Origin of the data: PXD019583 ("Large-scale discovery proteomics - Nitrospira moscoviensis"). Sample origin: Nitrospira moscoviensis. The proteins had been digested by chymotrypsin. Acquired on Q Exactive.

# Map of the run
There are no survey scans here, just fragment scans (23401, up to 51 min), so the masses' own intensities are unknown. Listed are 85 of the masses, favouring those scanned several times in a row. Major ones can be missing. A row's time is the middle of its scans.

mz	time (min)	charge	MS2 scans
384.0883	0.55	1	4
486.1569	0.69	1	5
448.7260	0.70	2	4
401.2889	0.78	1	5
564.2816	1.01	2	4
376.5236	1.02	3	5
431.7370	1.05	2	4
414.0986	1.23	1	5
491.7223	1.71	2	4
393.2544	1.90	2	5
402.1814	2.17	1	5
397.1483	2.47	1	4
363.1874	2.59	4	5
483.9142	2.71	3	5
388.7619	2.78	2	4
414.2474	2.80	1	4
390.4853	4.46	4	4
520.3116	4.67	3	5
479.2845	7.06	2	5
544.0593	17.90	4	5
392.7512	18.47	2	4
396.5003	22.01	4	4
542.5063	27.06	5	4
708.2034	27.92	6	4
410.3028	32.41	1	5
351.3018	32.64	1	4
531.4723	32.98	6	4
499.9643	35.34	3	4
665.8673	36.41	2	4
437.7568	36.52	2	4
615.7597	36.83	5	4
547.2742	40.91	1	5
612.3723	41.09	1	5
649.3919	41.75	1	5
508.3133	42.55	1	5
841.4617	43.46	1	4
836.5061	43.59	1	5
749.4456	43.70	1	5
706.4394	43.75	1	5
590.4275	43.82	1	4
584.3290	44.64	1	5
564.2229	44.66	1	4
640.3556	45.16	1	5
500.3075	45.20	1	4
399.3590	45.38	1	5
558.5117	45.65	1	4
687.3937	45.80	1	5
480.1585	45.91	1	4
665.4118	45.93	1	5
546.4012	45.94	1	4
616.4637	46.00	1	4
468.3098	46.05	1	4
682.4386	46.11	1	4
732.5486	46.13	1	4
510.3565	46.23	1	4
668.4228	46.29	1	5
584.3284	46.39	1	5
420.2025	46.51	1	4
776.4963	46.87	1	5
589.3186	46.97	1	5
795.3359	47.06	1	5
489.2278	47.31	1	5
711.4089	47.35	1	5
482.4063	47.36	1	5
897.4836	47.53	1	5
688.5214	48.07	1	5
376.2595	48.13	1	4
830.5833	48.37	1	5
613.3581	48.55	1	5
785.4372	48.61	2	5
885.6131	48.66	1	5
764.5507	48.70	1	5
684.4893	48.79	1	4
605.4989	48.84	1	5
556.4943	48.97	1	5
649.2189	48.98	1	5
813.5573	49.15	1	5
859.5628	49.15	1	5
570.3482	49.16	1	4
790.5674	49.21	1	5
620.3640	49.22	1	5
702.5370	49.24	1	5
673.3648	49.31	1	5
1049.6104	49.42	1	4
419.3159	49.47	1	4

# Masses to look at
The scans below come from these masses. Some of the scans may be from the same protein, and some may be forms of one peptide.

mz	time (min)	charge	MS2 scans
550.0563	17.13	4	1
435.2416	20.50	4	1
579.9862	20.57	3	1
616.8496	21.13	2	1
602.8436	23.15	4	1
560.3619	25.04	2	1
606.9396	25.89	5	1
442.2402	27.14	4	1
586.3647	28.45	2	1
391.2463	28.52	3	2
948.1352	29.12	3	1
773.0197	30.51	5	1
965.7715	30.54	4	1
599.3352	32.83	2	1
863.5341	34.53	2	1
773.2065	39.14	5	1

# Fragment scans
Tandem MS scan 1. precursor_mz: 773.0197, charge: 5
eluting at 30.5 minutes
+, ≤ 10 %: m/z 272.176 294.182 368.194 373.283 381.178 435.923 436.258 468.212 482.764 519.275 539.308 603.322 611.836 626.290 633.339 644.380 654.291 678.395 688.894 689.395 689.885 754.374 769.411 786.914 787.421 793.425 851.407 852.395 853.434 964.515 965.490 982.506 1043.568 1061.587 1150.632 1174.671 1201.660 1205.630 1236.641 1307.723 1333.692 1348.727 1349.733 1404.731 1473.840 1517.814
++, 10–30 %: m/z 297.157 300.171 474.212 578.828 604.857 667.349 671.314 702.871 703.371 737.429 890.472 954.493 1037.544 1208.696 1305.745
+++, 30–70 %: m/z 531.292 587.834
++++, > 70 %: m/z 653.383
Peptide: LWENGAPTLPPVERVPDFPAQAPAPPGETVKSHKIL selected as M+2
Estimated probability: 90%
Alternatives: n/a
From: Putative Outer membrane efflux protein (NITMOv2_4293, A0A0K2GI97)
Peaks accounted for: 272.18 is a2, 294.18 is PPV internal, 297.16 is PAQ internal, 300.17 is b2, 368.19 is PAQA internal, 373.28 is y3, 381.18 is PPGE internal, 435.92 is y12^3, 436.26 is y12^3 M+1, 604.86 is y11^2, 644.38 is y12-H2O^2, 653.38 is y12^2, 654.29 is b6-NH3, 671.31 is b6, 678.40 is PPVERV internal, 688.89 is y13^2, 689.40 is y13^2 M+1, 737.43 is y14^2, 851.41 is b8-H2O, 852.40 is b8-NH3, 965.49 is b9-NH3, 982.51 is b9, 1043.57 is y20-NH3^2, 1205.63 is b34^3, 1208.70 is y11, 1305.75 is y12, 1333.69 is y25-NH3^2, 1404.73 is b13, 1473.84 is y14

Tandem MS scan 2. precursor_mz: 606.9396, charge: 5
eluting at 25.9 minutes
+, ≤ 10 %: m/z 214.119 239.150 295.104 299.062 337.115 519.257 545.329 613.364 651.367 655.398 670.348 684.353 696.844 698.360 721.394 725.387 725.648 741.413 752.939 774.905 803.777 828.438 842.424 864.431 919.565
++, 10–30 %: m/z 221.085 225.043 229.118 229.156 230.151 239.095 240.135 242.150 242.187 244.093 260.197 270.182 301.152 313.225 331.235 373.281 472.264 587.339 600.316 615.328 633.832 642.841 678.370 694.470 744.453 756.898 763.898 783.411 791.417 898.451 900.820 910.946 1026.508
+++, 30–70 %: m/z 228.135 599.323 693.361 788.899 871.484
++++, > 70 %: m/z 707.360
Peptide: VNLRERNTVDSEIQVIRAKADYQKAL selected as M+1
Estimated probability: 90%
Alternatives: n/a
From: Putative Outer membrane efflux protein (NITMOv2_4293, A0A0K2GI97)
Peaks accounted for: 214.12 is b2, 230.15 is y4^2, 313.23 is y3-H2O, 331.24 is y3, 599.32 is b10^2, 633.83 is b11-H2O^2, 642.84 is b11^2, 698.36 is b12-H2O^2, 707.36 is b12^2, 741.41 is b19^3, 763.90 is b13^2

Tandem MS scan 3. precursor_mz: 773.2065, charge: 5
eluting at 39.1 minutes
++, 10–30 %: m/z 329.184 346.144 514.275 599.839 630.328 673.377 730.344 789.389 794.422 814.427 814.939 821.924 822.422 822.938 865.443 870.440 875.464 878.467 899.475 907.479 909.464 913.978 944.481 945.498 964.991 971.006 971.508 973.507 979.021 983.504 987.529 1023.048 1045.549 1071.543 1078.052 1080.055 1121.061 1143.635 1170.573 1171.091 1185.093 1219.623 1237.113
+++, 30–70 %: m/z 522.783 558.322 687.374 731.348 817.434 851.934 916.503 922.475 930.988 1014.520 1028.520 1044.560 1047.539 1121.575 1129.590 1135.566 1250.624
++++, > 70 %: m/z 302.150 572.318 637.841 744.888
Peptide: VQKFREQQVMVDVDNALSAIERAKERMEAAAQSL selected as M+1
Estimated probability: 90%
Alternatives: n/a
From: Putative Outer membrane efflux protein (NITMOv2_4293, A0A0K2GI97)
Peaks accounted for: 329.18 is y3-H2O, 346.14 is MVD internal, 514.28 is b8-NH3^2, 522.78 is b8^2, 572.32 is b9^2, 637.84 is b10^2, 687.37 is b11^2, 744.89 is b12^2, 794.42 is b13^2, 851.93 is b14^2, 878.47 is y16-H2O^2, 899.48 is b7-NH3, 916.50 is b7, 922.48 is y17-NH3^2, 930.99 is y17^2, 944.48 is b16^2, 979.02 is y18-NH3^2, 987.53 is y18^2, 1023.05 is y19^2, 1044.56 is b8, 1071.54 is b19-NH3^2, 1080.06 is b19^2, 1143.64 is b9

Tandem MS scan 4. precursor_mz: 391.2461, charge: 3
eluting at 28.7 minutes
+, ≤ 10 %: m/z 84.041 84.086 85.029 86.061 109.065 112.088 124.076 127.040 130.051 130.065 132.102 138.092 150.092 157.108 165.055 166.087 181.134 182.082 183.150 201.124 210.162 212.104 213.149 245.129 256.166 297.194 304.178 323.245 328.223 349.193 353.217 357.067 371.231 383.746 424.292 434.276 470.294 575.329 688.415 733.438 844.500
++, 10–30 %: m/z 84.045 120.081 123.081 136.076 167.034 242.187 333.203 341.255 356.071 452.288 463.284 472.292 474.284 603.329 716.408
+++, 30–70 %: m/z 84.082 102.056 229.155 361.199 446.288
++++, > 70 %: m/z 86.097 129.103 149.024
Peptide: RFGLELKVPL
Estimated probability: 99%
Alternatives: n/a
From: Putative Outer membrane efflux protein (NITMOv2_4293, A0A0K2GI97)
Peaks accounted for: 84.05 is E-H2O immonium, 84.08 is K-NH3 immonium, 86.10 is L/I immonium, 102.06 is E immonium, 112.09 is R-NH3 immonium, 120.08 is F immonium, 132.10 is y1, 229.16 is y2, 304.18 is b2, 328.22 is y3, 333.20 is a3, 341.26 is LKV internal, 353.22 is ELK-H2O internal, 361.20 is b3, 371.23 is ELK internal, 446.29 is a4, 463.28 is b8-H2O^2, 472.29 is b8^2, 474.28 is b4, 575.33 is a5, 603.33 is b5, 688.42 is a6, 716.41 is b6, 844.50 is b7

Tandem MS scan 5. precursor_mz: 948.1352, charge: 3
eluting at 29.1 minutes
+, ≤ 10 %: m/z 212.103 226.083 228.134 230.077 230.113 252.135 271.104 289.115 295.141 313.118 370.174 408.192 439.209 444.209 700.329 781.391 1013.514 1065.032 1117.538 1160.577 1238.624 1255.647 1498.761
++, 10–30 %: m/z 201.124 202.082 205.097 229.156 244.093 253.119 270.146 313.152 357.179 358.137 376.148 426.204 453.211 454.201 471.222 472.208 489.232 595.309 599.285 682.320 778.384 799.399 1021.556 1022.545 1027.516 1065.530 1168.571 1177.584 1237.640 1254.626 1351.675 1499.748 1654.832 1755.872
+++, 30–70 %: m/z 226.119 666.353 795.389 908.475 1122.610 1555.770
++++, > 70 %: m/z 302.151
Peptide: ISSSNPQSGTQTVGFNDTLIEARHPW
Estimated probability: 99%
Alternatives: n/a
From: Putative Outer membrane efflux protein (NITMOv2_4293, A0A0K2GI97)
Peaks accounted for: 201.12 is b2, 202.08 is SN internal, 205.10 is y1, 212.10 is NP internal, 226.12 is PQ internal, 230.08 is ND internal, 230.11 is TQ internal, 270.15 is b3-H2O, 271.10 is SSN-H2O internal, 289.12 is SSN internal, 295.14 is PQS-H2O internal, 302.15 is y2, 313.15 is PQS internal, 357.18 is b4-H2O, 370.17 is PQSG internal, 376.15 is SSSN internal, 439.21 is y3, 444.21 is NDTL internal, 471.22 is b5-H2O, 472.21 is b5-NH3, 489.23 is b5, 595.31 is y4, 666.35 is y5, 778.38 is y13^2, 795.39 is y6, 908.48 is y7, 1021.56 is y8, 1065.03 is y19^2, 1065.53 is y19^2 M+1, 1122.61 is y9, 1168.57 is y21-H2O^2, 1177.58 is y21^2, 1237.64 is y10, 1351.68 is y11, 1498.76 is y12, 1555.77 is y13, 1654.83 is y14, 1755.87 is y15

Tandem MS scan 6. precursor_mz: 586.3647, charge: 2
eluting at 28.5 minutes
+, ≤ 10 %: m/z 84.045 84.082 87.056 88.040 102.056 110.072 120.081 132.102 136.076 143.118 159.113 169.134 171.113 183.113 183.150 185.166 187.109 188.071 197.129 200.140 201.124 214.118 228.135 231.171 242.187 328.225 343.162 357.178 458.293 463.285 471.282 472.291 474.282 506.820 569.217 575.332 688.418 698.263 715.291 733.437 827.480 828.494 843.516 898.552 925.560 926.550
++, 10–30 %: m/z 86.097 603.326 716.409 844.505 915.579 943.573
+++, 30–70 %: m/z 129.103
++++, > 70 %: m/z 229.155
The same neutral mass as scan 4, at another charge and at about the same time. The peaks in common include scan 4's b4, b5, b6, b7, b8^2, y1, y2 and y3.
Peptide: RFGLELKVPL
Estimated probability: 99%
Alternatives: n/a
From: Putative Outer membrane efflux protein (NITMOv2_4293, A0A0K2GI97)
Peaks accounted for: 84.05 is E-H2O immonium, 84.08 is K-NH3 immonium, 86.10 is L/I immonium, 102.06 is E immonium, 120.08 is F immonium, 132.10 is y1, 143.12 is GL-CO internal, 169.13 is VP-CO internal, 171.11 is GL internal, 197.13 is VP internal, 229.16 is y2, 242.19 is LK internal, 328.23 is y3, 463.29 is b8-H2O^2, 472.29 is b8^2, 474.28 is b4, 575.33 is a5, 603.33 is b5, 688.42 is a6, 716.41 is b6, 827.48 is b7-NH3, 844.51 is b7, 915.58 is a8, 925.56 is b8-H2O, 926.55 is b8-NH3, 943.57 is b8

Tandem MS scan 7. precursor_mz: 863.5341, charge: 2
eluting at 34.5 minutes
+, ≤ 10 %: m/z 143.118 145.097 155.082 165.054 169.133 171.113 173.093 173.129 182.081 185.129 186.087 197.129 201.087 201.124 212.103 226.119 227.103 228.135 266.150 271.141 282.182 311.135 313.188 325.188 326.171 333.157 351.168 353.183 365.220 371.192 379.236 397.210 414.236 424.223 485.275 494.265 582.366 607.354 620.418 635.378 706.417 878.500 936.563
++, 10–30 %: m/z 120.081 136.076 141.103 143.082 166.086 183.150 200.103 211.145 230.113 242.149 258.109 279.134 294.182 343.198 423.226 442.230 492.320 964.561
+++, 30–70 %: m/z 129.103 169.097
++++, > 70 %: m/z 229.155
Peptide: APPVELVTAKPLPAIPL
Estimated probability: 99%
Alternatives: n/a
From: Putative Outer membrane efflux protein (NITMOv2_4293, A0A0K2GI97)
Peaks accounted for: 141.10 is a2, 169.10 is b2, 211.15 is y2-H2O, 229.16 is y2, 266.15 is b3, 282.18 is LPA internal, 294.18 is PPV internal, 326.17 is PVE internal, 365.22 is b4, 379.24 is PLPA internal, 423.23 is PPVE internal, 492.32 is PLPAI internal, 494.27 is b5, 635.38 is PPVELV internal, 706.42 is b7, 878.50 is b9

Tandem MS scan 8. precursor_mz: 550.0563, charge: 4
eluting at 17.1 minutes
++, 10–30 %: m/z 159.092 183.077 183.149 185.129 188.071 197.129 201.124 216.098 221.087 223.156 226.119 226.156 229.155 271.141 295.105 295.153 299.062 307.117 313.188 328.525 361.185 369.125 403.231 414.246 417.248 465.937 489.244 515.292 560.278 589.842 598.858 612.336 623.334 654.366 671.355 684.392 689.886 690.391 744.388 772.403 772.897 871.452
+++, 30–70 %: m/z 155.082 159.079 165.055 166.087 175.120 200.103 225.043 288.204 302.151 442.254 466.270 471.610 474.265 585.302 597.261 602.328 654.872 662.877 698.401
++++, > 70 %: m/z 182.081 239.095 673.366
Peptide: LQRRSRGEVLEAQAQADRL selected as M+1
Estimated probability: 90%
Alternatives: n/a
From: Putative Outer membrane efflux protein (NITMOv2_4293, A0A0K2GI97)
Peaks accounted for: 271.14 is AQA internal, 288.20 is y2, 328.53 is b8^3, 403.23 is y3, 442.25 is b11^3, 465.94 is b12^3, 466.27 is b12^3 M+1, 474.27 is y4, 585.30 is y5-NH3, 589.84 is b10-NH3^2, 602.33 is y5, 654.37 is b11-NH3^2, 654.87 is b11-NH3^2 M+1, 662.88 is b11^2, 673.37 is y6, 689.89 is b12-NH3^2, 690.39 is b12-NH3^2 M+1, 698.40 is b12^2

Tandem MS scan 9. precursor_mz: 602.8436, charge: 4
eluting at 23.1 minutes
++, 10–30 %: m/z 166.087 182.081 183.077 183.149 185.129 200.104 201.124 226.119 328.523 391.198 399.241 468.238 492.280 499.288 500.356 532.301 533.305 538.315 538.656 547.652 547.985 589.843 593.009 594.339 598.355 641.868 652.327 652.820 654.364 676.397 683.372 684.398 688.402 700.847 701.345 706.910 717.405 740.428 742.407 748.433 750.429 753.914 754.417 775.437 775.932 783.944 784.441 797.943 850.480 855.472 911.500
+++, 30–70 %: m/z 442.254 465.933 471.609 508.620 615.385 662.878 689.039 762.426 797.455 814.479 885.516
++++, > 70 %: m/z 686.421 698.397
Peptide: LQRRSRGEVLEAQAQADRLVL
Estimated probability: 99%
Alternatives: n/a
From: Putative Outer membrane efflux protein (NITMOv2_4293, A0A0K2GI97)
Peaks accounted for: 200.10 is AQ internal, 328.52 is b8^3, 442.25 is b11^3, 465.93 is b12^3, 492.28 is b8^2, 500.36 is y4, 508.62 is b13^3, 532.30 is b14^3, 533.31 is b9-NH3^2, 589.84 is b10-NH3^2, 598.36 is b10^2, 615.39 is y5, 654.36 is b11-NH3^2, 662.88 is b11^2, 686.42 is y6, 689.04 is b18^3, 698.40 is b12^2, 753.91 is b13-NH3^2, 754.42 is b13-NH3^2 M+1, 762.43 is b13^2, 797.46 is y7-NH3, 797.94 is b14^2, 814.48 is y7, 885.52 is y8

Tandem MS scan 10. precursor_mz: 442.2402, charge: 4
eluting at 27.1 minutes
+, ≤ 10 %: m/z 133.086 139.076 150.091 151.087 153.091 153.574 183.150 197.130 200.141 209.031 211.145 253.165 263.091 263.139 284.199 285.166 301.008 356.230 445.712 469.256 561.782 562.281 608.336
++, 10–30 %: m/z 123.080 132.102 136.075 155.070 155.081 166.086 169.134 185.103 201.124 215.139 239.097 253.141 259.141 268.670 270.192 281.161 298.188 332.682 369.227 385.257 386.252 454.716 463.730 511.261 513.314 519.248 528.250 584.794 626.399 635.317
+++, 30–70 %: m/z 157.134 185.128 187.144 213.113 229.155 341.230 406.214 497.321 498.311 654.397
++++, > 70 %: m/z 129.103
Peptide: (+27.99)-RLAKTLEDGERFRF
Estimated probability: 80%
Alternatives: n/a
From: Putative Outer membrane efflux protein (NITMOv2_4293, A0A0K2GI97), if the peptide is right
Peaks accounted for: 166.09 is y1, 185.10 is b1, 270.19 is a2, 281.16 is b2-NH3, 298.19 is b2, 341.23 is a3, 356.23 is b6^2, 369.23 is b3, 406.21 is y6^2, 454.72 is y7-H2O^2, 463.73 is y7^2, 469.26 is y3, 497.32 is b4, 519.25 is y8-H2O^2, 528.25 is y8^2, 584.79 is y9^2, 608.34 is y4-NH3, 635.32 is y10^2

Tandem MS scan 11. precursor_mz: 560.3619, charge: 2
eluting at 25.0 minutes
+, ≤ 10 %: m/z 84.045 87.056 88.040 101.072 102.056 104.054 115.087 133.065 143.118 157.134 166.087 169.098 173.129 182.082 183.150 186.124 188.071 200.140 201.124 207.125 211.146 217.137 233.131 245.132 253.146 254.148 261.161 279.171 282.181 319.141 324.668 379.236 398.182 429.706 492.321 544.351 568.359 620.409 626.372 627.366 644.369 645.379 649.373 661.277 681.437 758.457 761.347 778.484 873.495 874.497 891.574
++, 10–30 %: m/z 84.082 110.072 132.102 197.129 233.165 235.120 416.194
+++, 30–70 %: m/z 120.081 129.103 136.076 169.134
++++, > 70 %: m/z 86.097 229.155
Peptide: none found

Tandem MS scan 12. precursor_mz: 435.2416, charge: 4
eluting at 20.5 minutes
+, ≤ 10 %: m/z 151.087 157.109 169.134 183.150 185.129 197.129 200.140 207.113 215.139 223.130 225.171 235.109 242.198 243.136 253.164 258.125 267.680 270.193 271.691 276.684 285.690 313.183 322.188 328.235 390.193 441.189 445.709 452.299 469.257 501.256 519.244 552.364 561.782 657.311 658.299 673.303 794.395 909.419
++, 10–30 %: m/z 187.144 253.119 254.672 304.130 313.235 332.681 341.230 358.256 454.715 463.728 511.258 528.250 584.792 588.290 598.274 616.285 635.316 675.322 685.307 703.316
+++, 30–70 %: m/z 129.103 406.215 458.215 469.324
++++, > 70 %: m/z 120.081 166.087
Peptide: RLAKTLEDGERFRF
Estimated probability: 99%
Alternatives: n/a
From: Putative Outer membrane efflux protein (NITMOv2_4293, A0A0K2GI97)
Peaks accounted for: 120.08 is F immonium, 166.09 is y1, 185.13 is LA internal, 187.14 is TL-CO internal, 197.13 is TL-H2O internal, 200.14 is AK internal, 215.14 is TL internal, 242.20 is a2, 243.14 is LE internal, 253.16 is b2-NH3, 270.19 is b2, 276.68 is b5-H2O^2, 285.69 is b5^2, 313.18 is y4^2, 313.24 is a3, 322.19 is y2, 341.23 is b3, 390.19 is y9^3, 406.22 is y6^2, 452.30 is b4-NH3, 463.73 is y7^2, 469.26 is y3, 469.32 is b4, 519.24 is y8-H2O^2, 528.25 is y8^2, 552.36 is b5-H2O, 584.79 is y9^2, 635.32 is y10^2, 794.40 is y6-NH3, 909.42 is y7-NH3

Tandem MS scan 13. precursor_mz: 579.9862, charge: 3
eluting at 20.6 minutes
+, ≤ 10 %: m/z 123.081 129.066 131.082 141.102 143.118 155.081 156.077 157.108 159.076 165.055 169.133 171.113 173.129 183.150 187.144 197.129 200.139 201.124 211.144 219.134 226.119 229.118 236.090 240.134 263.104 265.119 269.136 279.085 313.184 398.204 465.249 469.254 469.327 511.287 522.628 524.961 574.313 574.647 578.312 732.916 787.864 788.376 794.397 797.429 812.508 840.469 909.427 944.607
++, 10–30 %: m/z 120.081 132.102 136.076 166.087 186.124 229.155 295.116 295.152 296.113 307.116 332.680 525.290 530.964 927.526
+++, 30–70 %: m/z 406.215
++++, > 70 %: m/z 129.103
Same neutral mass as scan 12, in a different charge state and at about the same time. The peaks in common include scan 12's b4, y1, y3, y4^2 and y6^2.
Peptide: RLAKTLEDGERFRF
Estimated probability: 90%
Alternatives: n/a
From: Putative Outer membrane efflux protein (NITMOv2_4293, A0A0K2GI97)
Peaks accounted for: 120.08 is F immonium, 166.09 is y1, 313.18 is y4^2, 406.22 is y6^2, 469.25 is y3, 469.33 is b4, 574.31 is prec-NH3^3, 574.65 is prec-NH3^3 M+1, 794.40 is y6-NH3, 812.51 is b7, 909.43 is y7-NH3, 927.53 is b8

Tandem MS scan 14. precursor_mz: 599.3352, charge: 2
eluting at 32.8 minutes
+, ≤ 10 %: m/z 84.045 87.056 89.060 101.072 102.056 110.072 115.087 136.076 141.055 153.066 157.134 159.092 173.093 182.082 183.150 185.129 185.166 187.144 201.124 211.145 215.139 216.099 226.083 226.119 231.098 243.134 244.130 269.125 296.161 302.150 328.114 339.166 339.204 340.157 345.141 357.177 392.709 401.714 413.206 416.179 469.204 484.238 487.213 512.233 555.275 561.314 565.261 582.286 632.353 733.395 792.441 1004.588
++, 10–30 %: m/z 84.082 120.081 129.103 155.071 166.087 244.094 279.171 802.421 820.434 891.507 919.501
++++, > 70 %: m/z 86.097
Peptide: RFSLGATSVLF
Estimated probability: 95%
Alternatives: n/a
From: Putative Outer membrane efflux protein (NITMOv2_4293, A0A0K2GI97)
Peaks accounted for: 86.10 is L/I immonium, 120.08 is F immonium, 166.09 is y1, 173.09 is AT internal, 201.12 is SL internal, 279.17 is y2, 401.71 is b8-H2O^2, 561.31 is b5, 632.35 is b6, 733.40 is b7, 792.44 is a8, 802.42 is b8-H2O, 820.43 is b8, 891.51 is a9, 919.50 is b9

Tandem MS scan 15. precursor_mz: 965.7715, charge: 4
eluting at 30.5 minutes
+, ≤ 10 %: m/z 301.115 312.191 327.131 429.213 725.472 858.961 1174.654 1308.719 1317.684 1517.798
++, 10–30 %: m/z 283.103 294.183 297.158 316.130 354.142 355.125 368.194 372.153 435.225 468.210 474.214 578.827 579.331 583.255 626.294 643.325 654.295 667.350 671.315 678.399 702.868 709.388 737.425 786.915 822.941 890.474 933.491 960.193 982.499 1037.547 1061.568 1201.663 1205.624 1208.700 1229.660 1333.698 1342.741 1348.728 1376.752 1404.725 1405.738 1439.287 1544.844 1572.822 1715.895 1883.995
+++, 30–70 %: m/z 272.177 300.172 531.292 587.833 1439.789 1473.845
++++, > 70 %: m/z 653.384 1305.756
Peptide: LWENGAPTLPPVERVPDFPAQAPAPPGETVKSHKIL selected as M+1
Estimated probability: 90%
Alternatives: n/a
From: Putative Outer membrane efflux protein (NITMOv2_4293, A0A0K2GI97)
Peaks accounted for: 272.18 is a2, 283.10 is ENG-H2O internal, 294.18 is PPV internal, 297.16 is PAQ internal, 300.17 is b2, 301.12 is ENG internal, 312.19 is PTL internal, 316.13 is WE internal, 368.19 is PAQA internal, 372.15 is ENGA internal, 429.21 is b3, 583.26 is b5-NH3, 643.33 is a6, 653.38 is y12^2, 654.30 is b6-NH3, 671.32 is b6, 678.40 is PPVERV internal, 725.47 is y6, 737.43 is y14^2, 982.50 is b9, 1205.62 is b34^3, 1208.70 is y11, 1305.76 is y12, 1317.68 is b25-NH3^2, 1404.73 is b13, 1405.74 is b13 M+1, 1439.29 is y27^2, 1439.79 is y27^2 M+1, 1473.85 is y14

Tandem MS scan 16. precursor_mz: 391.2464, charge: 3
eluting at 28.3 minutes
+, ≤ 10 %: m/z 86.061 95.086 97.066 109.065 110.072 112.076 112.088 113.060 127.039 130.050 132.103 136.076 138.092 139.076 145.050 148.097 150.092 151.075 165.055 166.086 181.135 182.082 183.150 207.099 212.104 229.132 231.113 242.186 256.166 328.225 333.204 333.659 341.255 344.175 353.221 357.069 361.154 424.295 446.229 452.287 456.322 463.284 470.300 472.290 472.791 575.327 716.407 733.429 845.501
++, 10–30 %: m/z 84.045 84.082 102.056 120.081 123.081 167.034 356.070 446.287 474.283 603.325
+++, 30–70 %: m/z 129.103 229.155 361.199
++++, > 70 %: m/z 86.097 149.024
The same precursor as scan 4 and at about the same time. Shared peaks include that scan's b3, b4, b5, b6, b8^2, y1, y2 and y3.
Peptide: RFGLELKVPL
Estimated probability: 99%
Alternatives: n/a
From: Putative Outer membrane efflux protein (NITMOv2_4293, A0A0K2GI97)
Peaks accounted for: 84.05 is E-H2O immonium, 84.08 is K-NH3 immonium, 86.10 is L/I immonium, 102.06 is E immonium, 112.09 is R-NH3 immonium, 120.08 is F immonium, 132.10 is y1, 229.13 is b4-NH3^2, 229.16 is y2, 328.23 is y3, 333.20 is a3, 341.26 is LKV internal, 344.18 is b3-NH3, 361.20 is b3, 446.29 is a4, 456.32 is y4, 463.28 is b8-H2O^2, 470.30 is ELKV internal, 472.29 is b8^2, 474.28 is b4, 575.33 is a5, 603.33 is b5, 716.41 is b6

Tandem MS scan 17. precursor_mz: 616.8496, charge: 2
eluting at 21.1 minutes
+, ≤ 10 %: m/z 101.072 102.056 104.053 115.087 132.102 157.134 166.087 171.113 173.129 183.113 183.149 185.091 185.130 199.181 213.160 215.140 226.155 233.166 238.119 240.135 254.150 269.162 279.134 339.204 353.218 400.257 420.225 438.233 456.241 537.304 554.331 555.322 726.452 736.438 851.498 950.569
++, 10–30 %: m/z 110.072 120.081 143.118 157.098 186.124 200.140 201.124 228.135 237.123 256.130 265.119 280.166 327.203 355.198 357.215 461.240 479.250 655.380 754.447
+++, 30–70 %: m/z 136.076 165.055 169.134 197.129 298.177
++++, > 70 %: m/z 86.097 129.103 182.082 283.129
Peptide: AKSLPSAVPVTY
Estimated probability: 99%
Alternatives: n/a
From: Putative Outer membrane efflux protein (NITMOv2_4293, A0A0K2GI97)
Peaks accounted for: 86.10 is L/I immonium, 136.08 is Y immonium, 143.12 is AV-CO internal, 157.10 is PS-CO internal, 169.13 is VP-CO internal, 171.11 is AV internal, 173.13 is SL-CO internal, 182.08 is y1, 183.11 is b2-NH3, 185.09 is PS internal, 197.13 is VP internal, 200.14 is b2, 201.12 is SL internal, 238.12 is PSA-H2O internal, 256.13 is PSA internal, 265.12 is y2-H2O, 269.16 is b3-H2O, 280.17 is SLP-H2O internal, 283.13 is y2, 298.18 is SLP internal, 355.20 is PSAV internal, 400.26 is b4, 461.24 is y4-H2O, 479.25 is y4, 655.38 is b7, 726.45 is a8, 736.44 is b8-H2O, 754.45 is b8, 851.50 is b9, 950.57 is b10

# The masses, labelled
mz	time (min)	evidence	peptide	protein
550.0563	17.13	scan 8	LQRRSRGEVLEAQAQADRL selected as M+1	Putative Outer membrane efflux protein (A0A0K2GI97)
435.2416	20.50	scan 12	RLAKTLEDGERFRF	Putative Outer membrane efflux protein (A0A0K2GI97)
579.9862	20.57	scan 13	RLAKTLEDGERFRF	Putative Outer membrane efflux protein (A0A0K2GI97)
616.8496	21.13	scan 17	AKSLPSAVPVTY	Putative Outer membrane efflux protein (A0A0K2GI97)
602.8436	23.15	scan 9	LQRRSRGEVLEAQAQADRLVL	Putative Outer membrane efflux protein (A0A0K2GI97)
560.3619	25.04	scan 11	no label	-
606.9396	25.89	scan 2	VNLRERNTVDSEIQVIRAKADYQKAL selected as M+1	Putative Outer membrane efflux protein (A0A0K2GI97)
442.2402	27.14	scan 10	(+27.99)-RLAKTLEDGERFRF (uncertain)	Putative Outer membrane efflux protein (A0A0K2GI97), if the peptide is right
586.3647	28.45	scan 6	RFGLELKVPL	Putative Outer membrane efflux protein (A0A0K2GI97)
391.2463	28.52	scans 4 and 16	RFGLELKVPL	Putative Outer membrane efflux protein (A0A0K2GI97)
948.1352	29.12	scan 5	ISSSNPQSGTQTVGFNDTLIEARHPW	Putative Outer membrane efflux protein (A0A0K2GI97)
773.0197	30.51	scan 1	LWENGAPTLPPVERVPDFPAQAPAPPGETVKSHKIL selected as M+2	Putative Outer membrane efflux protein (A0A0K2GI97)
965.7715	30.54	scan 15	LWENGAPTLPPVERVPDFPAQAPAPPGETVKSHKIL selected as M+1	Putative Outer membrane efflux protein (A0A0K2GI97)
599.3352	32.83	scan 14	RFSLGATSVLF	Putative Outer membrane efflux protein (A0A0K2GI97)
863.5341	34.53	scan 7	APPVELVTAKPLPAIPL	Putative Outer membrane efflux protein (A0A0K2GI97)
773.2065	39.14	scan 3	VQKFREQQVMVDVDNALSAIERAKERMEAAAQSL selected as M+1	Putative Outer membrane efflux protein (A0A0K2GI97)

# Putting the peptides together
- Scans 1, 2, 3, 4, 5, 6, 7, 8, 9, 12, 13, 14, 15, 16 and 17: 11 peptides of Putative Outer membrane efflux protein (NITMOv2_4293, A0A0K2GI97). These scans cover residues 22-38, 89-114, 265-300, 353-466 and 477-488 of its 492 residues. Scan 10 may belong here too.